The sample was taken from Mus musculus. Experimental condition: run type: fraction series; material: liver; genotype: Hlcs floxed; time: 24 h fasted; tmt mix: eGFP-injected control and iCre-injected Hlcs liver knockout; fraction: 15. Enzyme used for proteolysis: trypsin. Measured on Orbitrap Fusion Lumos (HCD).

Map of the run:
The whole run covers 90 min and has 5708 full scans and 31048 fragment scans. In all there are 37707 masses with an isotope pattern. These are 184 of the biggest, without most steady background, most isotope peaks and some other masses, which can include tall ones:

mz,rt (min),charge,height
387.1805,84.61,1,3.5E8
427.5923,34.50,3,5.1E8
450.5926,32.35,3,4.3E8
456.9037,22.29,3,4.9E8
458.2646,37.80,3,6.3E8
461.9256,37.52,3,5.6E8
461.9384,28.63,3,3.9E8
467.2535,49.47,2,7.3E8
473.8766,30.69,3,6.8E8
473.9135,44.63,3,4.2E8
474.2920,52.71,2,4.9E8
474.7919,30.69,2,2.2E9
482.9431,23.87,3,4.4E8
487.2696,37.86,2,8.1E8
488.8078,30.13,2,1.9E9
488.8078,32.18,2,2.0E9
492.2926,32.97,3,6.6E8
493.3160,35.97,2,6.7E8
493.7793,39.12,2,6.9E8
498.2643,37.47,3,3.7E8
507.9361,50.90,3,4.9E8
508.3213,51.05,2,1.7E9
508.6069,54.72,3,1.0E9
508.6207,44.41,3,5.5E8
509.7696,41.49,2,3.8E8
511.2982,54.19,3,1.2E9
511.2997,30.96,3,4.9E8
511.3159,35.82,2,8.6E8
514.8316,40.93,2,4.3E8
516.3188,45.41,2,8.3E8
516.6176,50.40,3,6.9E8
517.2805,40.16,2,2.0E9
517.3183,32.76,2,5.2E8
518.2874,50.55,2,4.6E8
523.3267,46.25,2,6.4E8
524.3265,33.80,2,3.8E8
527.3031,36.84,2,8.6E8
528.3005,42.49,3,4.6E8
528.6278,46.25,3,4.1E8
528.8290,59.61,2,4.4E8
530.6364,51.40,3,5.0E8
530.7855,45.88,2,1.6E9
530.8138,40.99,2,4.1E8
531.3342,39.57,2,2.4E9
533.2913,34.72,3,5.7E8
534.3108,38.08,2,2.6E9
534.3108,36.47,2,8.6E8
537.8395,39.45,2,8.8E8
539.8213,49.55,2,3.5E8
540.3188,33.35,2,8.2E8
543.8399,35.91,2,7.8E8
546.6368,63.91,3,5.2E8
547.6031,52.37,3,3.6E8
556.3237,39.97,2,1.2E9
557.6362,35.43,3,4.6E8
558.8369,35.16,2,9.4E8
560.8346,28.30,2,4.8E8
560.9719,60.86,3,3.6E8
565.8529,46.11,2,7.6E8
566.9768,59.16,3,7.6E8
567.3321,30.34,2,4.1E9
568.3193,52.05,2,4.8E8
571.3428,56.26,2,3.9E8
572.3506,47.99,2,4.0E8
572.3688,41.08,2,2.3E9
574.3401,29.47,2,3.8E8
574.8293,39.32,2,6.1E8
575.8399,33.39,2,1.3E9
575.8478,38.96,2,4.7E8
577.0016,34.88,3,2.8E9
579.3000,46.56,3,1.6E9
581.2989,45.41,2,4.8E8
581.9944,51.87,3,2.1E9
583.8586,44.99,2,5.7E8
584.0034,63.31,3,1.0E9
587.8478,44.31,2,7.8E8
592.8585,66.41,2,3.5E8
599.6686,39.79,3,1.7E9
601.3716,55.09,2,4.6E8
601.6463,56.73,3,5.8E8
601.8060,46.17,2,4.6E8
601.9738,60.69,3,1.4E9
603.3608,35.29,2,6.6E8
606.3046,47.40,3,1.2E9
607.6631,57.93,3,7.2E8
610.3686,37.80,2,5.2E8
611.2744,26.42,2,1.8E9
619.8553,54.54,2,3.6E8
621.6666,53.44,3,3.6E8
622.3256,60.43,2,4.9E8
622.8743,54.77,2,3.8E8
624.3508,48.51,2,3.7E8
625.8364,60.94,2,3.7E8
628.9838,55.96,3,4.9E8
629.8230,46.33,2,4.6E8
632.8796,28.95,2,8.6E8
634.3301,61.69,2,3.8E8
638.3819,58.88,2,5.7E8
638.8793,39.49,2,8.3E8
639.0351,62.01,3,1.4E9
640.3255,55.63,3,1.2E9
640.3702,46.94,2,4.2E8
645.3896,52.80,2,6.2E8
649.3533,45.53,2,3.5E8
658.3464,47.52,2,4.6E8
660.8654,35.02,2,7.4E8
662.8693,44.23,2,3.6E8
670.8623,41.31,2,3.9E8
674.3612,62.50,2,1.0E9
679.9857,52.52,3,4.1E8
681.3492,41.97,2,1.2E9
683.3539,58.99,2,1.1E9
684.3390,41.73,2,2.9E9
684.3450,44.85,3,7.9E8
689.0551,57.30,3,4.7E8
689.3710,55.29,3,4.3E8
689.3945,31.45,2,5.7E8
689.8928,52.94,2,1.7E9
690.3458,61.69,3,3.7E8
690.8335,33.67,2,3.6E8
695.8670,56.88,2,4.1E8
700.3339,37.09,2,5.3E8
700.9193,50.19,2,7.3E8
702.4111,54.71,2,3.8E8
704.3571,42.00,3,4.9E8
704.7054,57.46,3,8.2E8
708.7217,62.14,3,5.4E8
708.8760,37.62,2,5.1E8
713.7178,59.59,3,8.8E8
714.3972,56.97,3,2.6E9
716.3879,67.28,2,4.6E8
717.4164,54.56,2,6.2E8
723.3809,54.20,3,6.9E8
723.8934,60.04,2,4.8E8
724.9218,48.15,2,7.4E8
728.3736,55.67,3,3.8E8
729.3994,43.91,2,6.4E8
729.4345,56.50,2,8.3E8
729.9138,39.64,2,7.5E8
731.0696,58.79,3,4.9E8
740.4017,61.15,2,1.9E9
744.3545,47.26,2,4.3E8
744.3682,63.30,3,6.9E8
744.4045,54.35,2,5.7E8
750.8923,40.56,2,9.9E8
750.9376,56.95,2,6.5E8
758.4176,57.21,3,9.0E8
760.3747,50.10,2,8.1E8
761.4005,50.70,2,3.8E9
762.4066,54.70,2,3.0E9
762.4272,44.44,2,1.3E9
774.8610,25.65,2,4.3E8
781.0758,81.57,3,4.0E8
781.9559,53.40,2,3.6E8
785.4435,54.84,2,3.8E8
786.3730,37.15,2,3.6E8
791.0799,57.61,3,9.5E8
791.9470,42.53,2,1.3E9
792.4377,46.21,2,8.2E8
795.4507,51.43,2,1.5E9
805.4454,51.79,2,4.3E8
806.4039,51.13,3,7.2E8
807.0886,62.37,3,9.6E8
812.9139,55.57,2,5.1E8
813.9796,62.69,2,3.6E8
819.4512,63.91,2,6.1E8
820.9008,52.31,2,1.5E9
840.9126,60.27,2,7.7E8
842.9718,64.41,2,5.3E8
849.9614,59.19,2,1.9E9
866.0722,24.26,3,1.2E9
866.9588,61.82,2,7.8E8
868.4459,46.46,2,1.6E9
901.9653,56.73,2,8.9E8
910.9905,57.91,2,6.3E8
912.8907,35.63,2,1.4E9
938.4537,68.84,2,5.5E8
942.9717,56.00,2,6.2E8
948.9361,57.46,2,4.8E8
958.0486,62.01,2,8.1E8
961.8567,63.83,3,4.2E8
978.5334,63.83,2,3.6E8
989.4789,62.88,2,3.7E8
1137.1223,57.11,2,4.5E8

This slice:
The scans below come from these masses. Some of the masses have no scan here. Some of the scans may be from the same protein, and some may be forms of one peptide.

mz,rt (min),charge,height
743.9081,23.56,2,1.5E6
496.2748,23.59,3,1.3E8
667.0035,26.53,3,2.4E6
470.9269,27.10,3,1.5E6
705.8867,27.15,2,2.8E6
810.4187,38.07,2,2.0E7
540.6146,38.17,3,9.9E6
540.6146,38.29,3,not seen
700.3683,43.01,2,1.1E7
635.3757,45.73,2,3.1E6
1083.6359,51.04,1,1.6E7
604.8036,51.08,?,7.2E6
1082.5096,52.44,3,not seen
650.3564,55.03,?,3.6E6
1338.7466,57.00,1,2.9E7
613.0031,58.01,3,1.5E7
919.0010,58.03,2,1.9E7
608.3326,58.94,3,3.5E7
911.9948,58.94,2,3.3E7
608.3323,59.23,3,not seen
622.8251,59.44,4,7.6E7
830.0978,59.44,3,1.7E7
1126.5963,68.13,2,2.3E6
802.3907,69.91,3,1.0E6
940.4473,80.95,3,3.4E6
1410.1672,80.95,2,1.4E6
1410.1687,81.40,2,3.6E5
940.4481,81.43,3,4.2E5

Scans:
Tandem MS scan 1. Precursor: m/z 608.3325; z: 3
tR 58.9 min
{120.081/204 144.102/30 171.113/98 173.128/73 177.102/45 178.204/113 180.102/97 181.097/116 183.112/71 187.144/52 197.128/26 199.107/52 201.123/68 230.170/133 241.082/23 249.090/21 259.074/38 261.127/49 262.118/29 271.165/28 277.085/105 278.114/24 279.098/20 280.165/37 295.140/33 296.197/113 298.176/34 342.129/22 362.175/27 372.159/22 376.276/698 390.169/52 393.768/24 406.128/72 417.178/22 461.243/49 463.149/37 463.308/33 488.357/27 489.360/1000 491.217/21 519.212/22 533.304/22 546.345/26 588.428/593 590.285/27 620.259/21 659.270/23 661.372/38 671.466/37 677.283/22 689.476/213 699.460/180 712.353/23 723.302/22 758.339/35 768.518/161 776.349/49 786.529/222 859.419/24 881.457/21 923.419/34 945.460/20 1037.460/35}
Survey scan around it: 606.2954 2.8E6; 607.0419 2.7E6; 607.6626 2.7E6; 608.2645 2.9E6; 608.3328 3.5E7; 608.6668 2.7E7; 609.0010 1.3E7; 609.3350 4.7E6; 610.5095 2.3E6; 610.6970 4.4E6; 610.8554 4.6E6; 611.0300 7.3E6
Proposed sequence: VTLM[Oxidation]EEGFNPTVIK[TMT6plex]
Certainty: 0.99
Annotated peaks: 489.360 y2; 376.276 y1; 588.428 y3; 786.529 y5; 689.476 y4; 120.081 imm(F); 768.518 y5-H2O; 230.170 whole tag; 181.097 int PT-H2O; 296.197 b3-H2O; 277.085 int M[Oxidation]E; 171.113 int PT-CO; 173.128 a2; 406.128 int M[Oxidation]EE; 183.112 b2-H2O; 201.123 b2; 199.107 int PT; 390.169 int LM[Oxidation]E; 461.243 b4; 776.349 b7; 261.127 int LM[Oxidation]; 259.074 int M[Oxidation]E-H2O; 463.149 int M[Oxidation]EEG; 671.466 y4-H2O; 280.165 int PTV-H2O; 758.339 b7-H2O; 1037.460 b9; 923.419 b8; 298.176 int PTV; 262.118 int FN; 590.285 b5; 362.175 int TLM[Oxidation]; 859.419 b8-CH4SO; 393.768 y5²⁺; 712.353 b7-CH4SO; 519.212 int LM[Oxidation]EE; 372.159 int LM[Oxidation]E-H2O; 249.090 int M[Oxidation]E-CO; 491.217 int TLM[Oxidation]E

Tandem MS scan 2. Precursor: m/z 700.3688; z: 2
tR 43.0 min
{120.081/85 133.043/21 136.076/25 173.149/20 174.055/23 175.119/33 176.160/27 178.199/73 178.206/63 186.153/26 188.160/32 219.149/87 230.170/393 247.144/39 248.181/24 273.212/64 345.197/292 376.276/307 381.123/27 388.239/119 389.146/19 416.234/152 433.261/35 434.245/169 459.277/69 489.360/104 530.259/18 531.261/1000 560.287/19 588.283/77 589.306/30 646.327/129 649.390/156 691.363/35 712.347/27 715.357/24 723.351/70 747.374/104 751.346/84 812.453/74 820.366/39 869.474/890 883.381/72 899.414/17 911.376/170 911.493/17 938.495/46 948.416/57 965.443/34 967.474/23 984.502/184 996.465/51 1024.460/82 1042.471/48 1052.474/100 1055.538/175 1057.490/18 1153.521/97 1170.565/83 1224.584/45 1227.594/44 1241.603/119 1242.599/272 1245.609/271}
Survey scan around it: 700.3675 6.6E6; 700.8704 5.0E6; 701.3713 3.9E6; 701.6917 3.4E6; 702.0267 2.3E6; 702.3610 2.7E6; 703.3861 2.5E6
Proposed sequence: [TMT6plex]-DAN[Deamidated]GYC[Carbamidomethyl]IK[TMT6plex]
Certainty: 0.99
Annotated peaks: 531.261 b3; 869.474 y5; 230.170 whole tag; 376.276 y1; 345.197 b1; 984.502 y6; 1055.538 y7; 911.376 b6; 649.390 y3; 416.234 b2; 388.239 a2; 489.360 y2; 751.346 b5; 1024.460 b7; 588.283 b4; 812.453 y4; 883.381 a6; 723.351 a5; 996.465 a7; 691.363 parent-H2O²⁺; 381.123 int GYC[Carbamidomethyl]; 136.076 imm(Y); 967.474 y6-NH3; 133.043 imm(C(cam)); 560.287 a4

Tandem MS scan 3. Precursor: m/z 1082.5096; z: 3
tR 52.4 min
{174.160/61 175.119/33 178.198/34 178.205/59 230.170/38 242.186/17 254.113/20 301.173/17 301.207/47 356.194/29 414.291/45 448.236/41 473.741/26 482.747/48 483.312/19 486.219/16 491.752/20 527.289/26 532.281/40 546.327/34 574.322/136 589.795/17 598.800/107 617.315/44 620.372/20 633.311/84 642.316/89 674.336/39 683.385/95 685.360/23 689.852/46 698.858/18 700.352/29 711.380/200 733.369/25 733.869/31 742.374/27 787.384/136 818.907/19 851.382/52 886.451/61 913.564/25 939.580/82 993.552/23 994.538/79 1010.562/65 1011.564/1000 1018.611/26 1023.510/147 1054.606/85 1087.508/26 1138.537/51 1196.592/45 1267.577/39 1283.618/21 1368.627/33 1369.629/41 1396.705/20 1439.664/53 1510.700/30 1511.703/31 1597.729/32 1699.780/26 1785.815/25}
Proposed sequence: [TMT6plex]-ALC[Carbamidomethyl]HPSSVDSLSTSAATEDHVSM[Oxidation]GGWAAR
Certainty: 0.98
Annotated peaks: 711.380 b4; 1023.510 y10-CH4SO; 574.322 b3; 787.384 y8-CH4SO; 598.800 b9²⁺; 683.385 a4; 642.316 b10²⁺; 633.311 b10-H2O²⁺; 886.451 y9-CH4SO; 1439.664 y14-CH4SO; 851.382 y8; 1138.537 y11-CH4SO; 482.747 b7-H2O²⁺; 301.207 b1; 689.852 b11-H2O²⁺; 1196.592 b9; 414.291 b2; 617.315 y6; 1369.629 y13-CH4SO isotope; 448.236 b6²⁺; 532.281 b8-H2O²⁺; 1267.577 y12-CH4SO; 230.170 whole tag; 546.327 a3; 1368.627 y13-CH4SO; 175.119 y1; 1597.729 y16-CH4SO; 1511.703 y15-CH4SO isotope; 733.869 b12-H2O²⁺ isotope; 1510.700 y15-CH4SO; 356.194 b4²⁺; 700.352 y7-CH4SO; 742.374 b12²⁺; 1087.508 y10; 1785.815 y18-CH4SO; 733.369 b12-H2O²⁺; 1283.618 b10; 1396.705 b11; 491.752 b7²⁺; 698.858 b11²⁺; 589.795 b9-H2O²⁺; 486.219 int PSSVD

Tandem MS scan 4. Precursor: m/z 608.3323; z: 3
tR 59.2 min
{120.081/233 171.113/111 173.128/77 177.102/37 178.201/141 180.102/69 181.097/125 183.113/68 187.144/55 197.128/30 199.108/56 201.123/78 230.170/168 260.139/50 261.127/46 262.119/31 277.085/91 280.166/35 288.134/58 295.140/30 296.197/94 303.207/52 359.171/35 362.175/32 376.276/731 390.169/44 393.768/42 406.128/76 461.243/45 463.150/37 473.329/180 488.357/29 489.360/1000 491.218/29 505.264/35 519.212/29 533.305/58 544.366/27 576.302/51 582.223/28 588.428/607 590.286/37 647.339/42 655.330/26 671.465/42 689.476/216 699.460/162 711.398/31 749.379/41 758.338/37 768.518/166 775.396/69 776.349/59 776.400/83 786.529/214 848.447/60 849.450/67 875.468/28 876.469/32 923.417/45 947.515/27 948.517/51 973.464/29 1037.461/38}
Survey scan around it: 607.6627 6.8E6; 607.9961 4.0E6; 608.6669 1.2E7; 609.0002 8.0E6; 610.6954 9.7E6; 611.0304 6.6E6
The same precursor as scan 1 and at about the same time. Recurring here: scan 1's b8, b9, y1, y2, y3, y4, y5 and y5²⁺.
Proposed sequence: VTLM[Oxidation]EEGFNPTVIK[TMT6plex]
Certainty: 0.99
Annotated peaks: 489.360 y2; 376.276 y1; 588.428 y3; 120.081 imm(F); 689.476 y4; 786.529 y5; 230.170 whole tag; 768.518 y5-H2O; 181.097 int PT-H2O; 171.113 int PT-CO; 296.197 b3-H2O; 277.085 int M[Oxidation]E; 201.123 b2; 173.128 a2; 406.128 int M[Oxidation]EE; 183.113 b2-H2O; 776.349 b7; 199.108 int PT; 261.127 int LM[Oxidation]; 923.417 b8; 461.243 b4; 390.169 int LM[Oxidation]E; 671.465 y4-H2O; 393.768 y5²⁺; 1037.461 b9; 590.286 b5; 463.150 int M[Oxidation]EEG; 758.338 b7-H2O; 359.171 int FNP; 362.175 int TLM[Oxidation]; 262.119 int FN; 519.212 int LM[Oxidation]EE; 973.464 b9-CH4SO; 491.218 int TLM[Oxidation]E; 655.330 b6-CH4SO

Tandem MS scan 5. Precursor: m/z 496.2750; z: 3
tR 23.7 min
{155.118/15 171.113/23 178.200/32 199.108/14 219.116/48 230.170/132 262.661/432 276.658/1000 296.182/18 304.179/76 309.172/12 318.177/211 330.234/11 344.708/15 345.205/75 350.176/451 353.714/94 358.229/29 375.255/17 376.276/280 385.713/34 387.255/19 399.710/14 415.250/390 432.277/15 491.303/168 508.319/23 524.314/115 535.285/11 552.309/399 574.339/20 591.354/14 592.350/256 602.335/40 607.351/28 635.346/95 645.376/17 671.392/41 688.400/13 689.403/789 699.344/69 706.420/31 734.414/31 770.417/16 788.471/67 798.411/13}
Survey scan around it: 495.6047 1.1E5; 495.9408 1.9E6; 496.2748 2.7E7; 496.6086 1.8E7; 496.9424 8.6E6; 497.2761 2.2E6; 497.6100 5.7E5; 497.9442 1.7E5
Proposed sequence: [TMT6plex]-GAGHM[Oxidation]VPTDK[TMT6plex]
Certainty: 0.99
Annotated peaks: 276.658 b4²⁺; 689.403 y4; 350.176 b5²⁺; 552.309 b4; 415.250 b3; 376.276 y1; 592.350 y3; 491.303 y2; 230.170 whole tag; 524.314 a4; 635.346 b5-CH4SO; 345.205 y4²⁺; 699.344 b5; 788.471 y5; 671.392 y4-H2O; 734.414 b6-CH4SO; 358.229 b2; 171.113 int PT-CO; 574.339 y3-H2O; 387.255 a3; 770.417 a6; 399.710 b6²⁺; 199.108 int PT; 798.411 b6; 330.234 a2

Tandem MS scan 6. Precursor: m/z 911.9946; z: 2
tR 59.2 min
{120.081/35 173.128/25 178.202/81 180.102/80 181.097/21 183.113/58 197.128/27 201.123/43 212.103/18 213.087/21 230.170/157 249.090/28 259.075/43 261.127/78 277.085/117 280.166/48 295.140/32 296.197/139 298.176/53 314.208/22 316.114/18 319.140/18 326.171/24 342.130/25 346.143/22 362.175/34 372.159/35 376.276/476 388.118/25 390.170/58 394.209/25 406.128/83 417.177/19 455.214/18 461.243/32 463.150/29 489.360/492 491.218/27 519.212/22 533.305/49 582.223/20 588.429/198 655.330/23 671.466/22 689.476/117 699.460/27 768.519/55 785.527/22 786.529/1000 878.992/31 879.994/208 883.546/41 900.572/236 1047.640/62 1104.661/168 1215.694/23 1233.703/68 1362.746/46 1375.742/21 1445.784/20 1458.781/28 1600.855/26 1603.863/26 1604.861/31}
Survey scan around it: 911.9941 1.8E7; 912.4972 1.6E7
The same neutral mass as scan 4, at another charge and at about the same time. Shared peaks include scan 4's b2, b4, y1, y2, y3, y4 and y5.
Proposed sequence: VTLM[Oxidation]EEGFNPTVIK[TMT6plex]
Certainty: 0.99
Annotated peaks: 786.529 y5; 489.360 y2; 376.276 y1; 900.572 y6; 879.994 parent-CH4SO²⁺; 588.429 y3; 1104.661 y8; 230.170 whole tag; 296.197 b3-H2O; 277.085 int M[Oxidation]E; 689.476 y4; 406.128 int M[Oxidation]EE; 261.127 int LM[Oxidation]; 1233.703 y9; 1047.640 y7; 183.113 b2-H2O; 390.170 int LM[Oxidation]E; 768.519 y5-H2O; 298.176 int PTV; 280.166 int PTV-H2O; 1362.746 y10; 259.075 int M[Oxidation]E-H2O; 201.123 b2; 883.546 y6-NH3; 120.081 imm(F); 372.159 int LM[Oxidation]E-H2O; 362.175 int TLM[Oxidation]; 461.243 b4; 1604.861 y12-H2O; 463.150 int M[Oxidation]EEG; 249.090 int M[Oxidation]E-CO; 491.218 int TLM[Oxidation]E; 388.118 int M[Oxidation]EE-H2O; 173.128 a2; 1215.694 y9-H2O; 655.330 b6-CH4SO; 314.208 b3; 671.466 y4-H2O; 519.212 int LM[Oxidation]EE; 1445.784 y11-CH4SO; 319.140 int GFN; 316.114 int EEG; 212.103 int NP

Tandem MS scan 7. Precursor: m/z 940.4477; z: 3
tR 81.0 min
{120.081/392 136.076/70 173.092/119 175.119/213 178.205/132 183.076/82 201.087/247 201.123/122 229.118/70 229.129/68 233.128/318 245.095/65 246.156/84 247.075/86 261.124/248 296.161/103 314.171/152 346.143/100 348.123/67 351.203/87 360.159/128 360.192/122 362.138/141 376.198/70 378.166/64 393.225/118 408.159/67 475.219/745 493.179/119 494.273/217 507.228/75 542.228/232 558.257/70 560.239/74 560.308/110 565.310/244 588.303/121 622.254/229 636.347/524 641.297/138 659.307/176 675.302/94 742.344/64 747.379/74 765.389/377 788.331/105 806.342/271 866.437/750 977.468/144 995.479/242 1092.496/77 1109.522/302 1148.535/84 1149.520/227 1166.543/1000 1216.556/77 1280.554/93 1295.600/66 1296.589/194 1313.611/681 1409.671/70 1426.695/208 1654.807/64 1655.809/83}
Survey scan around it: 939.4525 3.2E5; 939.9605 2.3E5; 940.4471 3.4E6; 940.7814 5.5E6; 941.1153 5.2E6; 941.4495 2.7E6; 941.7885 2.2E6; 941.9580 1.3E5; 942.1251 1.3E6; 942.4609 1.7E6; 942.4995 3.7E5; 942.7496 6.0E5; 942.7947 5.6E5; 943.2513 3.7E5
Proposed sequence: EALMDVM[Oxidation]PYVDILFGNETEAATFAR
Certainty: 0.99
Annotated peaks: 1166.543 y11; 866.437 y8; 475.219 int PYVD; 1313.611 y12; 636.347 y6; 120.081 imm(F); 765.389 y7; 233.128 int PY-CO; 1109.522 y10; 806.342 b7; 261.124 int PY; 201.087 b2; 565.310 y5; 995.479 y9; 542.228 b5-H2O; 1149.520 y11-NH3; 494.273 y4; 175.119 y1; 1426.695 y13; 1296.589 y12-NH3; 659.307 b6; 314.171 b3; 977.468 y9-H2O; 362.138 int DVM[Oxidation]; 641.297 b6-H2O; 360.159 int LMD; 201.123 int DI-CO; 360.192 int PYV; 588.303 int PYVDI; 173.092 a2; 493.179 int MDVM[Oxidation]; 393.225 y3; 788.331 b7-H2O; 296.161 b3-H2O; 346.143 int MDV; 1280.554 b11; 247.075 int MD; 1148.535 y11-H2O; 246.156 y2; 1655.809 y15 isotope; 183.076 b2-H2O; 1216.556 b11-CH4SO; 1092.496 y10-NH3; 507.228 int VM[Oxidation]PY; 747.379 y7-H2O; 560.239 b5; 136.076 imm(Y); 1409.671 y13-NH3; 376.198 y3-NH3; 229.118 int DI; 229.129 y2-NH3; 408.159 int M[Oxidation]PY; 1295.600 y12-H2O; 245.095 int M[Oxidation]P; 742.344 b7-CH4SO; 1654.807 y15; 378.166 int YVD

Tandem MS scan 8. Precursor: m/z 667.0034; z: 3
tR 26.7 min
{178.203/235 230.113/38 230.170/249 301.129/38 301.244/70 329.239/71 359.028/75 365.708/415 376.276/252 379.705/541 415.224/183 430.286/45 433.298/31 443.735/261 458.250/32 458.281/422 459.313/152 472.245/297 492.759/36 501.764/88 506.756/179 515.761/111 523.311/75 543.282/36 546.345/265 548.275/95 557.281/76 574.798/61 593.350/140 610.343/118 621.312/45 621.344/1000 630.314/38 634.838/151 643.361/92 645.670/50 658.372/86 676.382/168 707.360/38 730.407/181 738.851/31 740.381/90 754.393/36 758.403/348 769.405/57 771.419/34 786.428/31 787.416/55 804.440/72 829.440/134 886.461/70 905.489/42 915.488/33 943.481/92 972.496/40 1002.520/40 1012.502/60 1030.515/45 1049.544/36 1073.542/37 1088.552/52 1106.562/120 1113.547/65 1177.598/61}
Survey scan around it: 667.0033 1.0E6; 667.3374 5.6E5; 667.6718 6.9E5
Proposed sequence: [TMT6plex]-VEYHAGGSTQNSM[Dioxidation]K[TMT6plex]
Certainty: 0.90
Annotated peaks: 621.344 b3; 379.705 b4²⁺; 458.281 b2; 758.403 b4; 472.245 b7²⁺; 443.735 b6²⁺; 376.276 y1; 230.170 whole tag; 415.224 b5²⁺; 730.407 a4; 506.756 b8-H2O²⁺; 593.350 a3; 829.440 b5; 515.761 b8²⁺; 943.481 b7; 740.381 y4; 329.239 b1; 301.244 a1; 886.461 b6; 1113.547 y8; 1012.502 b8-H2O; 1030.515 b8; 430.286 a2; 1002.520 a8; 630.314 b10²⁺; 230.113 int TQ; 301.129 int YH; 915.488 a7

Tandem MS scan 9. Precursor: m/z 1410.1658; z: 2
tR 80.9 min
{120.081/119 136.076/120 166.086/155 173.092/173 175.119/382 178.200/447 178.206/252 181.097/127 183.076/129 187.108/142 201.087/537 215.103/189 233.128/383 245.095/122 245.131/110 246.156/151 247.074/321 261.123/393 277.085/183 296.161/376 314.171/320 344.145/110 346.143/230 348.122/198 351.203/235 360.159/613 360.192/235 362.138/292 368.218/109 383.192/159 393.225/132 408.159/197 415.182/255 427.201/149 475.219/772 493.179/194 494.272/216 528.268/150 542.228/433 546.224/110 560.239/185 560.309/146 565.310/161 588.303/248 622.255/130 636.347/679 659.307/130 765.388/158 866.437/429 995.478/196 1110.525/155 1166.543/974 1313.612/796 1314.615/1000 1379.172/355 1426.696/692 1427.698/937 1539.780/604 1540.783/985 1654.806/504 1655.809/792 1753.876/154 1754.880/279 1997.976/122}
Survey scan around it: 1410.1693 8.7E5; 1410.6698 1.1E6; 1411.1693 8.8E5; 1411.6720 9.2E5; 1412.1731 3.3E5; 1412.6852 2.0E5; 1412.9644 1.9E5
Same neutral mass as scan 7, at another charge and at about the same time. Recurring here: that scan's y6, y7, y8, y9, y11, y12, y13 and y15.
Proposed sequence: EALMDVM[Oxidation]PYVDILFGNETEAATFAR
Certainty: 0.98
Annotated peaks: 1314.615 y12 isotope; 1540.783 y14 isotope; 1166.543 y11; 1427.698 y13 isotope; 1313.612 y12; 1655.809 y15 isotope; 475.219 int PYVD; 1426.696 y13; 636.347 y6; 360.159 int LMD; 1539.780 y14; 201.087 b2; 1654.806 y15; 542.228 b5-H2O; 866.437 y8; 261.123 int PY; 233.128 int PY-CO; 175.119 y1; 296.161 b3-H2O; 247.074 int MD; 314.171 b3; 362.138 int DVM[Oxidation]; 1754.880 y16 isotope; 588.303 int PYVDI; 360.192 int PYV; 346.143 int MDV; 494.272 y4; 408.159 int M[Oxidation]PY; 995.478 y9; 493.179 int MDVM[Oxidation]; 215.103 int DV; 560.239 b5; 173.092 a2; 565.310 y5; 765.388 y7; 1753.876 y16; 246.156 y2; 427.201 b4-H2O; 187.108 int DV-CO; 393.225 y3; 659.307 b6; 183.076 b2-H2O; 245.095 int M[Oxidation]P; 136.076 imm(Y); 120.081 imm(F); 245.131 int LM

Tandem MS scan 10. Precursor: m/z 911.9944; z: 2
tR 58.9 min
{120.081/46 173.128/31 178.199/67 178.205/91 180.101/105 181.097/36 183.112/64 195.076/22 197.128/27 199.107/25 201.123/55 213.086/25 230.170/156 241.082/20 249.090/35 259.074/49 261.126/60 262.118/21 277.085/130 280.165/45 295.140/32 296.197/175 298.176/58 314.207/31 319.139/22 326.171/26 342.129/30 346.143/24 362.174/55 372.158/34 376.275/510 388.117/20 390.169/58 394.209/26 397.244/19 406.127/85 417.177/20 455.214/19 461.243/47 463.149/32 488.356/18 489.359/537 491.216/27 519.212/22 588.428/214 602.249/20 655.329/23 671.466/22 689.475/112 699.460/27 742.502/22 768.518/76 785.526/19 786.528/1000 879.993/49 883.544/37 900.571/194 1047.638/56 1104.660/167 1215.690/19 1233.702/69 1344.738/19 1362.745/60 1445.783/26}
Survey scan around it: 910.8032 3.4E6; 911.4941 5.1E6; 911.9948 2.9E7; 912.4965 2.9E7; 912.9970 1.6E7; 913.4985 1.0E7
The same precursor as scan 6 and at about the same time. Shared peaks include scan 6's y3, y4, y5, y6, y7, y8, y9 and y10.
Proposed sequence: VTLM[Oxidation]EEGFNPTVIK[TMT6plex]
Certainty: 0.99
Annotated peaks: 786.528 y5; 489.359 y2; 376.275 y1; 588.428 y3; 900.571 y6; 296.197 b3-H2O; 1104.660 y8; 230.170 whole tag; 277.085 int M[Oxidation]E; 689.475 y4; 406.127 int M[Oxidation]EE; 768.518 y5-H2O; 1233.702 y9; 183.112 b2-H2O; 261.126 int LM[Oxidation]; 1362.745 y10; 298.176 int PTV; 390.169 int LM[Oxidation]E; 1047.638 y7; 362.174 int TLM[Oxidation]; 201.123 b2; 259.074 int M[Oxidation]E-H2O; 879.993 parent-CH4SO²⁺; 461.243 b4; 120.081 imm(F); 280.165 int PTV-H2O; 883.544 y6-NH3; 181.097 int PT-H2O; 249.090 int M[Oxidation]E-CO; 372.158 int LM[Oxidation]E-H2O; 463.149 int M[Oxidation]EEG; 173.128 a2; 314.207 b3; 491.216 int TLM[Oxidation]E; 1445.783 y11-CH4SO; 199.107 int PT; 655.329 b6-CH4SO; 671.466 y4-H2O; 319.139 int GFN; 519.212 int LM[Oxidation]EE; 262.118 int FN; 388.117 int M[Oxidation]EE-H2O; 397.244 b4-CH4SO; 1344.738 y10-H2O; 1215.690 y9-H2O

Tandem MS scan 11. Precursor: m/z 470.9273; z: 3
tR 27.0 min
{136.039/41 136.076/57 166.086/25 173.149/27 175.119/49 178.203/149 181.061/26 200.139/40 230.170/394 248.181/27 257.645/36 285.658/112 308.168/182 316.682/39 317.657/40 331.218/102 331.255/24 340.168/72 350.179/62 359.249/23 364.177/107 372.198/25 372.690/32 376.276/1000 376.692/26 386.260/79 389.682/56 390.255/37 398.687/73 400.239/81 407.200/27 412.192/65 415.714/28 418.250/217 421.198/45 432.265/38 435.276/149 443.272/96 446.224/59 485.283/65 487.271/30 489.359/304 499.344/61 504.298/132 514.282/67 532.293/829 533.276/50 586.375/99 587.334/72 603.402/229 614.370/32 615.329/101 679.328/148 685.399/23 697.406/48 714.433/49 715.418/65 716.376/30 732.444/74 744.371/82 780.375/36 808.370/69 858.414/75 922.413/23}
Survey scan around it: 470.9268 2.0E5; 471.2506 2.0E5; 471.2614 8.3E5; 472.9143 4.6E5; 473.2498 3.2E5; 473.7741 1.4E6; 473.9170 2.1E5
Proposed sequence: [TMT6plex]-TSNM[Oxidation]ENIK[TMT6plex]
Certainty: 0.99
Annotated peaks: 376.276 y1; 532.293 b3; 230.170 whole tag; 489.359 y2; 603.402 y3; 418.250 b2; 679.328 b4; 504.298 a3; 331.218 b1; 615.329 b4-CH4SO; 586.375 y3-NH3; 744.371 b5-CH4SO; 400.239 b2-H2O; 858.414 b6-CH4SO; 732.444 y4; 808.370 b5; 514.282 b3-H2O; 715.418 y4-NH3; 714.433 y4-H2O; 390.255 a2; 780.375 a5; 359.249 y1-NH3; 922.413 b6

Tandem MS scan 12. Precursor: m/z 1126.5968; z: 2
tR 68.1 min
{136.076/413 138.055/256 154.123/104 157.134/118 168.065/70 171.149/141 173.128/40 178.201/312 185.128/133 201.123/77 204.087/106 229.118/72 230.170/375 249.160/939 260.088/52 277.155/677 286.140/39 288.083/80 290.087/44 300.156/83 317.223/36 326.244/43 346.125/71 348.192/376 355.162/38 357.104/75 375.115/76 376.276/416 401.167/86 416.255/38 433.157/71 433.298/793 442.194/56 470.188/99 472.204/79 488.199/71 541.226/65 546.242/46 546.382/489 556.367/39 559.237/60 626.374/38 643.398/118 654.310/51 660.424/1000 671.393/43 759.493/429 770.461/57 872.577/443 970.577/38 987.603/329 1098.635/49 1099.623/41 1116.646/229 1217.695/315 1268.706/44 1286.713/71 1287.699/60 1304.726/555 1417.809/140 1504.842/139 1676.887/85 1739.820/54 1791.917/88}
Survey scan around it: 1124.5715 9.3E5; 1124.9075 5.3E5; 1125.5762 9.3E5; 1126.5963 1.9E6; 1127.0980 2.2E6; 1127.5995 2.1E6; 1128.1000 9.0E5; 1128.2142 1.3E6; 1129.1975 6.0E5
Proposed sequence: YIALDGDSLSTEDLVNLGK[TMT6plex]
Certainty: 0.99
Annotated peaks: 660.424 y4; 249.160 a2; 433.298 y2; 277.155 b2; 1304.726 y10; 546.382 y3; 872.577 y6; 759.493 y5; 376.276 y1; 136.076 imm(Y); 348.192 b3; 230.170 whole tag; 987.603 y7; 1217.695 y9; 1116.646 y8; 1417.809 y11; 1504.842 y12; 185.128 int IA; 157.134 int IA-CO; 643.398 y4-NH3; 1791.917 y15; 401.167 int LDGD; 1676.887 y14; 300.156 int ALD; 288.083 int DGD; 201.123 int SL; 375.115 int DGDS; 229.118 int LD; 1286.713 y10-H2O; 346.125 int TED; 433.157 int STED; 1287.699 y10-NH3; 260.088 int GDS; 1098.635 y8-H2O; 1099.623 y8-NH3; 173.128 int SL-CO; 286.140 int LDG; 970.577 y7-NH3

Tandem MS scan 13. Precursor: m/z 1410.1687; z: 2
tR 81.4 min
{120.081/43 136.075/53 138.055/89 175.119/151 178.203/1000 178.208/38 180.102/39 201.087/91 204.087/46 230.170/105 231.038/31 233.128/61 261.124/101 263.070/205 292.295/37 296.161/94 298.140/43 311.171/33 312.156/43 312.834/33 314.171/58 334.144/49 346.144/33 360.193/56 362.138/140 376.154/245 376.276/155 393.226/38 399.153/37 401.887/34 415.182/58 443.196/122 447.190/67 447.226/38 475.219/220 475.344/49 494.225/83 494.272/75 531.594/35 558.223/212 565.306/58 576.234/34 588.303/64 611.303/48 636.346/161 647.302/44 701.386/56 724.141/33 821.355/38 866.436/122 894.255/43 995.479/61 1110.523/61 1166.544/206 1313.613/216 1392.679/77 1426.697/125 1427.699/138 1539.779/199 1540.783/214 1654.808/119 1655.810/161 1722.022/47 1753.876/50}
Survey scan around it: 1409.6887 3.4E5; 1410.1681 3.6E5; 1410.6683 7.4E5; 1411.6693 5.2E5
The same neutral mass as scan 7, in a different charge state and at about the same time. A modification may sit on another residue here, which would move the fragments between the two sites. Shared peaks include scan 7's y5, y6, y8, y9, y11, y12, y13 and y15.
Proposed sequence: EALM[Oxidation]DVMPYVDILFGNETEAATFAR
Certainty: 0.99
Annotated peaks: 376.154 int LM[Oxidation]D; 475.219 int LM[Oxidation]DV; 1313.613 y12; 1540.783 y14 isotope; 558.223 b5-H2O; 1166.544 y11; 1539.779 y14; 636.346 y6; 1655.810 y15 isotope; 175.119 y1; 362.138 int M[Oxidation]DV; 1427.699 y13 isotope; 1426.697 y13; 443.196 b4-H2O; 866.436 y8; 1654.808 y15; 296.161 b3-H2O; 201.087 b2; 494.272 y4; 447.190 int ALM[Oxidation]D; 588.303 int PYVDI; 995.479 y9; 314.171 b3; 565.306 y5; 360.193 int PYV; 701.386 int PYVDIL; 136.075 imm(Y); 1753.876 y16; 611.303 b6-CH4SO; 120.081 imm(F); 393.226 y3; 576.234 b5; 346.144 int DVM

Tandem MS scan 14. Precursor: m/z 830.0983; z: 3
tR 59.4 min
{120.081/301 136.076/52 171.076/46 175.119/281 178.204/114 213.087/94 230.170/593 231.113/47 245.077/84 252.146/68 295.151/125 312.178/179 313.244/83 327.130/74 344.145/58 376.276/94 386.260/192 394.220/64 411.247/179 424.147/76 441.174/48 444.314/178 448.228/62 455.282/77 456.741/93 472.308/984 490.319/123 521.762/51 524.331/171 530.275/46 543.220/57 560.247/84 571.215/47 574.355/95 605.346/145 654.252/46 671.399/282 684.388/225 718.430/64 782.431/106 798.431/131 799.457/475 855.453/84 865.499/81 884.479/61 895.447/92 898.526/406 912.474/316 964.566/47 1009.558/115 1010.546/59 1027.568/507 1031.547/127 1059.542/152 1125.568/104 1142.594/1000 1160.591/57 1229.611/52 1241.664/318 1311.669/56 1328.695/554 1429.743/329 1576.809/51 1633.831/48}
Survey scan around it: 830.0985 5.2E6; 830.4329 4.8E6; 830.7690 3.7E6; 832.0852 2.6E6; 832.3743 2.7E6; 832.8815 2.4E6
Proposed sequence: NK[TMT6plex]PDNGGFTSVDEVQFLVHR
Certainty: 0.95
Annotated peaks: 1142.594 y9; 472.308 b2; 230.170 whole tag; 1328.695 y11; 1027.568 y8; 799.457 y6; 898.526 y7; 1429.743 y12; 1241.664 y10; 912.474 b7; 120.081 imm(F); 671.399 y5; 175.119 y1; 684.388 b4; 411.247 y3; 312.178 y2; 444.314 a2; 524.331 y4; 1059.542 b8; 798.431 b5; 1031.547 a8; 295.151 y2-NH3; 1009.558 y8-H2O; 782.431 y6-NH3; 1125.568 y9-NH3; 213.087 int PD; 456.741 b7²⁺; 895.447 b7-NH3; 855.453 b6; 245.077 int DE; 455.282 b2-NH3; 327.130 int PDN; 394.220 y3-NH3; 448.228 b7-NH3²⁺; 884.479 a7; 1010.546 y8-NH3; 344.145 int VDE; 1160.591 b9; 1311.669 y11-NH3; 1229.611 b10-H2O; 1576.809 y13; 521.762 b8-NH3²⁺; 441.174 int PDNGG; 1633.831 y14; 530.275 b8²⁺

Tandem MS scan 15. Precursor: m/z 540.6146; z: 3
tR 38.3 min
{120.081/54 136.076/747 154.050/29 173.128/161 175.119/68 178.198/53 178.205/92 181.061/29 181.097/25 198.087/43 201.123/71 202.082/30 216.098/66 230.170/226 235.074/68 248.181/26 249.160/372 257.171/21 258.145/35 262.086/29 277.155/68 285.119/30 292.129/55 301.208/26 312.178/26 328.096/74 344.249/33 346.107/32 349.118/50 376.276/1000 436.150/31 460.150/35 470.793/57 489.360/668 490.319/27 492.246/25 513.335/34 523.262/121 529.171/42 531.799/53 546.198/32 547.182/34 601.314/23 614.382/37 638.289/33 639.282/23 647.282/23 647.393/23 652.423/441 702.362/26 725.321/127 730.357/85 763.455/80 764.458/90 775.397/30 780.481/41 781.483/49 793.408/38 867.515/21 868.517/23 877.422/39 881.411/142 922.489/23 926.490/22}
Proposed sequence: LYQSM[Oxidation]NSQYLK[TMT6plex]
Certainty: 0.99
Annotated peaks: 376.276 y1; 136.076 imm(Y); 489.360 y2; 652.423 y3; 249.160 a2; 230.170 whole tag; 763.455 y4-NH3; 277.155 b2; 235.074 int SM[Oxidation]; 216.098 int QS; 292.129 int YQ; 349.118 int SM[Oxidation]N; 198.087 int QS-H2O; 780.481 y4; 436.150 int SM[Oxidation]NS; 202.082 int NS; 262.086 int M[Oxidation]N; 492.246 b4; 868.517 y5 isotope; 639.282 b5; 867.515 y5

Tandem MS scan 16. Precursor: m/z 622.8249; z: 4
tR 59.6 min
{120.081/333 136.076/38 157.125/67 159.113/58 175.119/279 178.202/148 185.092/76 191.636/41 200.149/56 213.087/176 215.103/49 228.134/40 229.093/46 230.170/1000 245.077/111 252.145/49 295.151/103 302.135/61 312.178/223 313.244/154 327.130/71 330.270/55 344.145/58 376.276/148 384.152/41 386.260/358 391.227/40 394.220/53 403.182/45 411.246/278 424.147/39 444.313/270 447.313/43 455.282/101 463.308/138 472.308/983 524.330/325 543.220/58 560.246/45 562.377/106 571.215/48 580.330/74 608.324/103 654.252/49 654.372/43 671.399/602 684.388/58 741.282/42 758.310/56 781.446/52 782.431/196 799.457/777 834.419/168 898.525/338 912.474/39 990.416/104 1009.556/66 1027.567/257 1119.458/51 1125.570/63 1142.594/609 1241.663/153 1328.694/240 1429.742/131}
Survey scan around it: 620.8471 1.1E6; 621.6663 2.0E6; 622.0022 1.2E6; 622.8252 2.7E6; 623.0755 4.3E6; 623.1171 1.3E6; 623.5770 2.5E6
The same neutral mass as scan 14, in a different charge state and at about the same time. Recurring here: that scan's y5, y6, y7, y8, y9, y10, y11 and y12.
Proposed sequence: NK[TMT6plex]PDNGGFTSVDEVQFLVHR
Certainty: 0.99
Annotated peaks: 230.170 whole tag; 472.308 b2; 799.457 y6; 1142.594 y9; 671.399 y5; 898.525 y7; 120.081 imm(F); 524.330 y4; 175.119 y1; 411.246 y3; 444.313 a2; 1027.567 y8; 1328.694 y11; 312.178 y2; 782.431 y6-NH3; 213.087 int PD; 1241.663 y10; 1429.742 y12; 245.077 int DE; 295.151 y2-NH3; 455.282 b2-NH3; 185.092 int PD-CO; 327.130 int PDN; 1009.556 y8-H2O; 1125.570 y9-NH3; 302.135 int SVD; 684.388 b4; 344.145 int VDE; 394.220 y3-NH3; 215.103 int VD; 229.093 int NGG; 403.182 int TSVD; 654.372 y5-NH3; 384.152 int PDNG; 228.134 int VQ; 912.474 b7

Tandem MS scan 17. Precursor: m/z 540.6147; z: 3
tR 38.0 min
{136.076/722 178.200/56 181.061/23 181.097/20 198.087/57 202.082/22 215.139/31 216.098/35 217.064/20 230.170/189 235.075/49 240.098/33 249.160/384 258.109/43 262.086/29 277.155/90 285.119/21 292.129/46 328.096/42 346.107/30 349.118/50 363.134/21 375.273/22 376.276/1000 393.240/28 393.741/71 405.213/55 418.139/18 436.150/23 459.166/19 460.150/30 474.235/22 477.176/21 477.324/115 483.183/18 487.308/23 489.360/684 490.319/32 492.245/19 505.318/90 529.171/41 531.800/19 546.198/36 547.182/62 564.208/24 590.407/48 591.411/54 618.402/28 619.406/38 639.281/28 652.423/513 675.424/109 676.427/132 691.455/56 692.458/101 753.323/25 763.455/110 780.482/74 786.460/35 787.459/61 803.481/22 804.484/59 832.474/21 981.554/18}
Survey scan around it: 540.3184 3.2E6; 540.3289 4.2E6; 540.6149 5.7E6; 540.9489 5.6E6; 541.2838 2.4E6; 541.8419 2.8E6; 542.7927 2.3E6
Same precursor as scan 15 and at about the same time. Shared peaks include scan 15's b2, b4, b5, y1, y2, y3 and y4.
Proposed sequence: LYQSM[Oxidation]NSQYLK[TMT6plex]
Certainty: 0.99
Annotated peaks: 376.276 y1; 136.076 imm(Y); 489.360 y2; 652.423 y3; 249.160 a2; 230.170 whole tag; 763.455 y4-NH3; 277.155 b2; 780.482 y4; 198.087 int QS-H2O; 405.213 b3; 349.118 int SM[Oxidation]N; 235.075 int SM[Oxidation]; 292.129 int YQ; 216.098 int QS; 262.086 int M[Oxidation]N; 639.281 b5; 753.323 b6; 436.150 int SM[Oxidation]NS; 202.082 int NS; 474.235 b4-H2O; 363.134 int QSM[Oxidation]; 477.176 int QSM[Oxidation]N; 217.064 int SM[Oxidation]-H2O; 492.245 b4; 981.554 y6

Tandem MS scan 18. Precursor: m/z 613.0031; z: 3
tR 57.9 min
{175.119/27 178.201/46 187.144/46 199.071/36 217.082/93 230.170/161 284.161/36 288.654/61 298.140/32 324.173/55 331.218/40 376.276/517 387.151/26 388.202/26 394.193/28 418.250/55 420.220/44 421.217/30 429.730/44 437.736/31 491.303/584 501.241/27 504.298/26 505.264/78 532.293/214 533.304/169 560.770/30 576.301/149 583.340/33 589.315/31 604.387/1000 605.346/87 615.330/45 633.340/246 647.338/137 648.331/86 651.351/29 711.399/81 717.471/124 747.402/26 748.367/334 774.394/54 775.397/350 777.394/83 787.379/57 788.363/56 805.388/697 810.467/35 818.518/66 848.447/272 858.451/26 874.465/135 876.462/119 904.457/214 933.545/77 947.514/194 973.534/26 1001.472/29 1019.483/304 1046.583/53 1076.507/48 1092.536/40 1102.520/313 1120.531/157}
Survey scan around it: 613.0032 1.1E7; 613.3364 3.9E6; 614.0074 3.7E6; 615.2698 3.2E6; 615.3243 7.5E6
Proposed sequence: [TMT6plex]-TSNTN[Deamidated]GVDTILDK[TMT6plex]
Certainty: 0.99
Annotated peaks: 604.387 y3; 805.388 b6; 491.303 y2; 376.276 y1; 748.367 b5; 1102.520 b9-H2O; 1019.483 b8; 633.340 b4; 532.293 b3; 904.457 b7; 230.170 whole tag; 1120.531 b9; 717.471 y4; 876.462 a7; 217.082 int TN[Deamidated]; 605.346 a4; 777.394 a6; 933.545 y6; 818.518 y5; 787.379 b6-H2O; 788.363 b6-NH3; 418.250 b2; 615.330 b4-H2O; 1092.536 a9; 331.218 b1; 199.071 int TN[Deamidated]-H2O; 1001.472 b8-H2O; 504.298 a3; 387.151 int N[Deamidated]GVD

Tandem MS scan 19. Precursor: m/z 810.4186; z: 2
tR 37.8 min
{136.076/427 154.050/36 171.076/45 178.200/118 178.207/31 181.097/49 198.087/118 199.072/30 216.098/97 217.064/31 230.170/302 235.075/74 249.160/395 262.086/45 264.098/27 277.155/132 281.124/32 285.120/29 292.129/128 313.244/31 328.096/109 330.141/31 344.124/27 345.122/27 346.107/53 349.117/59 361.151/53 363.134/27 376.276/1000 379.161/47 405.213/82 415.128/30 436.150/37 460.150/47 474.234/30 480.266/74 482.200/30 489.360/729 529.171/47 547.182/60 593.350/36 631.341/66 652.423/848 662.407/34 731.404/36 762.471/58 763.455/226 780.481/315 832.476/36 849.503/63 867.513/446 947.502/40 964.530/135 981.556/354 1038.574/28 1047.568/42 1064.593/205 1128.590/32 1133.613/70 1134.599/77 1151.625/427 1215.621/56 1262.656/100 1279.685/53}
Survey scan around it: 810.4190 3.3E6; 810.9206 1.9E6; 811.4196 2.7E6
Same neutral mass as scan 17, in a different charge state and at about the same time. Shared peaks include scan 17's b2, b3, y1, y2, y3, y4 and y6.
Proposed sequence: LYQSM[Oxidation]NSQYLK[TMT6plex]
Certainty: 0.99
Annotated peaks: 376.276 y1; 652.423 y3; 489.360 y2; 867.513 y5; 136.076 imm(Y); 1151.625 y8-CH4SO; 249.160 a2; 981.556 y6; 780.481 y4; 230.170 whole tag; 763.455 y4-NH3; 1064.593 y7-CH4SO; 964.530 y6-NH3; 277.155 b2; 292.129 int YQ; 198.087 int QS-H2O; 216.098 int QS; 405.213 b3; 235.075 int SM[Oxidation]; 849.503 y5-H2O; 349.117 int SM[Oxidation]N; 762.471 y4-H2O; 1215.621 y8; 361.151 int YQS-H2O; 1279.685 y9-CH4SO; 379.161 int YQS; 262.086 int M[Oxidation]N; 436.150 int SM[Oxidation]NS; 1128.590 y7; 217.064 int SM[Oxidation]-H2O; 330.141 int NSQ; 474.234 b4-H2O; 345.122 int QSM[Oxidation]-H2O; 363.134 int QSM[Oxidation]

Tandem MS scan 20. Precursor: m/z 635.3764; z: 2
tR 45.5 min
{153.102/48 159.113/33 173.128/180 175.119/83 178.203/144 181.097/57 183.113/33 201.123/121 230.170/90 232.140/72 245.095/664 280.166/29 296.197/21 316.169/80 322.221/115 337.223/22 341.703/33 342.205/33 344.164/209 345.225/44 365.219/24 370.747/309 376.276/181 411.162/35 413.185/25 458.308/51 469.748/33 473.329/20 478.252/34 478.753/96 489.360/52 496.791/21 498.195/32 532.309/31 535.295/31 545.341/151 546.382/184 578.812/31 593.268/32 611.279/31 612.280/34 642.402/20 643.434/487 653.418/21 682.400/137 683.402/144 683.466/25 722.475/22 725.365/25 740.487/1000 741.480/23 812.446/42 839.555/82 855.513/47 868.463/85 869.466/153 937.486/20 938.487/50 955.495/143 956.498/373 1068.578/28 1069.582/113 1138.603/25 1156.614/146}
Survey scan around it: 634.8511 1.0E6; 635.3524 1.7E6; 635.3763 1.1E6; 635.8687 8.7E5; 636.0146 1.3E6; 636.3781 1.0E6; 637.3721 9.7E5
Proposed sequence: SVPM[Oxidation]VPPGIK[TMT6plex]
Certainty: 0.95
Runners-up: SVP[Oxidation]MVPPGIK[TMT6plex] (0.05)
Annotated peaks (best match): 740.487 y5; 643.434 y4; 370.747 y5²⁺; 344.164 int VPM[Oxidation]; 546.382 y3; 376.276 y1; 230.170 whole tag; 839.555 y6; 489.360 y2; 159.113 a2; 413.185 b4-H2O; 365.219 int PPGI

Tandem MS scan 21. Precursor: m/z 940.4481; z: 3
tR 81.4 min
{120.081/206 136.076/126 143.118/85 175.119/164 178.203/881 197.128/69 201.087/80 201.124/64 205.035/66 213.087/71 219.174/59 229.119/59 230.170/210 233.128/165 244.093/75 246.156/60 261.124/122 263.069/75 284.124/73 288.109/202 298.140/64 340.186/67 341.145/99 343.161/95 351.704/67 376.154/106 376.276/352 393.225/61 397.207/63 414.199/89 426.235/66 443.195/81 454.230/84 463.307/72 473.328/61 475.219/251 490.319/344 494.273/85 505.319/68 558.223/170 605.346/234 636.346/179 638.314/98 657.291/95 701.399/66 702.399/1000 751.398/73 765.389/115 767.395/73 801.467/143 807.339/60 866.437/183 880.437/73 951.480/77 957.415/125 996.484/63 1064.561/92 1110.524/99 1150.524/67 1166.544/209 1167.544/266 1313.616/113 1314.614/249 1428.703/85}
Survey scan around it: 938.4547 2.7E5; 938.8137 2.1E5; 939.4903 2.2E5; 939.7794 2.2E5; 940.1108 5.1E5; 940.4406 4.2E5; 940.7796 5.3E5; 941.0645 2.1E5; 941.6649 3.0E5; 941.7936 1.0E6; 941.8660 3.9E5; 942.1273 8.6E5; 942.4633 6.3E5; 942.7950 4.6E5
The same neutral mass as scan 13, in a different charge state and at about the same time. Shared peaks include scan 13's b2, y1, y3, y4, y6, y8, y11 and y12.
Proposed sequence: EALM[Oxidation]DVMPYVDILFGNETEAATFAR
Certainty: 0.90
Annotated peaks: 1167.544 y11 isotope; 475.219 int LM[Oxidation]DV; 1166.544 y11; 120.081 imm(F); 866.437 y8; 636.346 y6; 558.223 b5-H2O; 175.119 y1; 136.076 imm(Y); 765.389 y7; 1313.616 y12; 376.154 int LM[Oxidation]D; 657.291 b6-H2O; 494.273 y4; 443.195 b4-H2O; 201.087 b2; 397.207 b4-CH4SO; 393.225 y3; 246.156 y2

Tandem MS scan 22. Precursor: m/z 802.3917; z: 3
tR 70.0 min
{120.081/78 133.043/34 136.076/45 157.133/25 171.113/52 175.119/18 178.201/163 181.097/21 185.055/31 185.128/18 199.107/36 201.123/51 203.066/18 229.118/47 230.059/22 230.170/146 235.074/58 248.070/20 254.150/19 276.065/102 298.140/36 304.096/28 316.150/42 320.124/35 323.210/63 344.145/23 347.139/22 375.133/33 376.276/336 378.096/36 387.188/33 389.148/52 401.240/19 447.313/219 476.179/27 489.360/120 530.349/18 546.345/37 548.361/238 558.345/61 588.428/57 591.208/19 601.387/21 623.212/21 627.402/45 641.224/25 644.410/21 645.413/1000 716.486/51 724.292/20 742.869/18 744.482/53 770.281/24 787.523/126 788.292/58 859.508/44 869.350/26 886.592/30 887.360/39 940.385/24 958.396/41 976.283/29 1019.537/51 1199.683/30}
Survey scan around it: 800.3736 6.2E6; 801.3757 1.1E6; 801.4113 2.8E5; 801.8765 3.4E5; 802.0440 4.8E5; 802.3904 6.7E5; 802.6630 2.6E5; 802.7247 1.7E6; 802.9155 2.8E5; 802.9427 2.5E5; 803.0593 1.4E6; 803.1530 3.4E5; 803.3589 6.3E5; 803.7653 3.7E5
Proposed sequence: M[Oxidation]SSFGDFVALSDIC[Carbamidomethyl]DVPTAK[TMT6plex]
Certainty: 0.99
Annotated peaks: 645.413 y4; 376.276 y1; 548.361 y3; 447.313 y2; 230.170 whole tag; 276.065 int C[Carbamidomethyl]D; 120.081 imm(F); 323.210 y4²⁺; 788.292 b7; 235.074 b2; 744.482 y5; 389.148 int DIC[Carbamidomethyl]; 171.113 int VA; 201.123 int LS; 1019.537 y7; 229.118 int DI; 627.402 y4-H2O; 859.508 y6; 316.150 int LSD; 958.396 b9; 887.360 b8; 199.107 int PT; 298.140 int LSD-H2O; 320.124 int FGD; 133.043 imm(C(cam)); 387.188 int ALSD; 375.133 int C[Carbamidomethyl]DV; 185.055 int SD-H2O; 304.096 b3-H2O; 476.179 int SDIC[Carbamidomethyl]; 869.350 b8-H2O; 157.133 int AL-CO; 641.224 b6; 770.281 b7-H2O; 940.385 b9-H2O; 623.212 b6-H2O; 181.097 int PT-H2O; 724.292 b7-CH4SO; 248.070 int C[Carbamidomethyl]D-CO; 530.349 y3-H2O; 203.066 int SD; 185.128 int AL

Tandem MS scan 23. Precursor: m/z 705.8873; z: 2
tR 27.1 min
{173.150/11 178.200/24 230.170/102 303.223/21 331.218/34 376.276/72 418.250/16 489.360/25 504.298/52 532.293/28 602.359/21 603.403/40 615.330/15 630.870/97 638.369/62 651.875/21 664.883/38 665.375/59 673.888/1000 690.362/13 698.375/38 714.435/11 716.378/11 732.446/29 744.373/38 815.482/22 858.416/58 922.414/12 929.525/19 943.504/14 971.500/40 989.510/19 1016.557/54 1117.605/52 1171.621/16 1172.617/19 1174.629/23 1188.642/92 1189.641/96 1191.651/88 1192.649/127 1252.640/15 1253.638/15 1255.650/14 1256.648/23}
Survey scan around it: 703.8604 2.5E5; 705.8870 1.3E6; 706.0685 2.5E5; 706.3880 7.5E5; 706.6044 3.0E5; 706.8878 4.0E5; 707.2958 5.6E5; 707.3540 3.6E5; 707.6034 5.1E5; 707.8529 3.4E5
The same neutral mass as scan 11, at another charge and at about the same time. Shared peaks include scan 11's b1, b2, b3, b6, y1, y2, y3 and y4.
Proposed sequence: [TMT6plex]-TSNM[Oxidation]ENIK[TMT6plex]
Certainty: 0.90
Annotated peaks: 673.888 parent-CH4SO²⁺; 230.170 whole tag; 376.276 y1; 858.416 b6-CH4SO; 1016.557 y7-CH4SO; 504.298 a3; 603.403 y3; 971.500 b7-CH4SO; 744.373 b5-CH4SO; 331.218 b1; 732.446 y4; 532.293 b3; 489.360 y2; 815.482 y5-CH4SO; 303.223 a1; 929.525 y6-CH4SO; 418.250 b2; 615.330 b4-CH4SO; 922.414 b6; 714.435 y4-H2O

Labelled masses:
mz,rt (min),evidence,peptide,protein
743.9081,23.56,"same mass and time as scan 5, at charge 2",[TMT6plex]-GAGHM[Oxidation]VPTDK[TMT6plex],Ctsa
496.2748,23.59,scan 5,[TMT6plex]-GAGHM[Oxidation]VPTDK[TMT6plex],Ctsa
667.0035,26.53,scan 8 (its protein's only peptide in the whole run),[TMT6plex]-VEYHAGGSTQNSM[Dioxidation]K[TMT6plex],Adk (rests on one peptide)
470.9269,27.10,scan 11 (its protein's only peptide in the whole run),[TMT6plex]-TSNM[Oxidation]ENIK[TMT6plex],Hnmt (rests on one peptide)
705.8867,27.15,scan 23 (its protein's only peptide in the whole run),[TMT6plex]-TSNM[Oxidation]ENIK[TMT6plex],Hnmt (rests on one peptide)
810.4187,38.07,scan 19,LYQSM[Oxidation]NSQYLK[TMT6plex],Ctsa
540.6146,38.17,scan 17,LYQSM[Oxidation]NSQYLK[TMT6plex],Ctsa
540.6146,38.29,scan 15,LYQSM[Oxidation]NSQYLK[TMT6plex],Ctsa
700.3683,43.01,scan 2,[TMT6plex]-DAN[Deamidated]GYC[Carbamidomethyl]IK[TMT6plex],Slc27a2
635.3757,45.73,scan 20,SVPM[Oxidation]VPPGIK[TMT6plex] (site uncertain),Lum
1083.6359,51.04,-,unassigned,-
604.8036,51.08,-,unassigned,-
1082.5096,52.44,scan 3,[TMT6plex]-ALC[Carbamidomethyl]HPSSVDSLSTSAATEDHVSM[Oxidation]GGWAAR,Hal
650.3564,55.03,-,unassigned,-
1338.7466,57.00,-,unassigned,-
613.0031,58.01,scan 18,[TMT6plex]-TSNTN[Deamidated]GVDTILDK[TMT6plex],Slc27a2
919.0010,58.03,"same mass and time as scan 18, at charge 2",[TMT6plex]-TSNTN[Deamidated]GVDTILDK[TMT6plex],Slc27a2
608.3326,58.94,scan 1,VTLM[Oxidation]EEGFNPTVIK[TMT6plex],Slc27a2
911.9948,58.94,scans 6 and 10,VTLM[Oxidation]EEGFNPTVIK[TMT6plex],Slc27a2
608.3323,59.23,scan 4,VTLM[Oxidation]EEGFNPTVIK[TMT6plex],Slc27a2
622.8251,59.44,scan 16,NK[TMT6plex]PDNGGFTSVDEVQFLVHR,Hal
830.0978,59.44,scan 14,NK[TMT6plex]PDNGGFTSVDEVQFLVHR,Hal
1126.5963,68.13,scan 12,YIALDGDSLSTEDLVNLGK[TMT6plex],Hal
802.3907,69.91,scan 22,M[Oxidation]SSFGDFVALSDIC[Carbamidomethyl]DVPTAK[TMT6plex],Atic
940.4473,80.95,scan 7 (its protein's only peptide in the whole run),EALMDVM[Oxidation]PYVDILFGNETEAATFAR,Adk (rests on one peptide)
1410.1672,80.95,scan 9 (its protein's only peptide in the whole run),EALMDVM[Oxidation]PYVDILFGNETEAATFAR,Adk (rests on one peptide)
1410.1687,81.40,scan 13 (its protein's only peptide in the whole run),EALM[Oxidation]DVMPYVDILFGNETEAATFAR,Adk (rests on one peptide)
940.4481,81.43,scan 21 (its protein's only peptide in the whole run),EALM[Oxidation]DVMPYVDILFGNETEAATFAR,Adk (rests on one peptide)

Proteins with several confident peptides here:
- Scans 1, 2, 4, 6, 10 and 18: 3 peptides of Long-chain fatty acid transport protein 2 (Slc27a2, O35488). These scans cover residues 185-197, 409-416 and 576-589 of its 620 residues.
- Scans 3, 12, 14 and 16: 3 peptides of Histidine ammonia-lyase (Hal, P35492). These scans cover residues 38-57, 113-131 and 512-540 of its 657 residues.
- Scans 5, 15, 17 and 19: 2 peptides of Lysosomal protective protein (Ctsa, P16675). These scans cover residues 367-377 and 448-457 of its 474 residues.
- Scans 7, 8, 9, 13 and 21: 2 peptides of Adenosine kinase (Adk, P55264). These scans cover residues 74-87 and 224-248 of its 361 residues.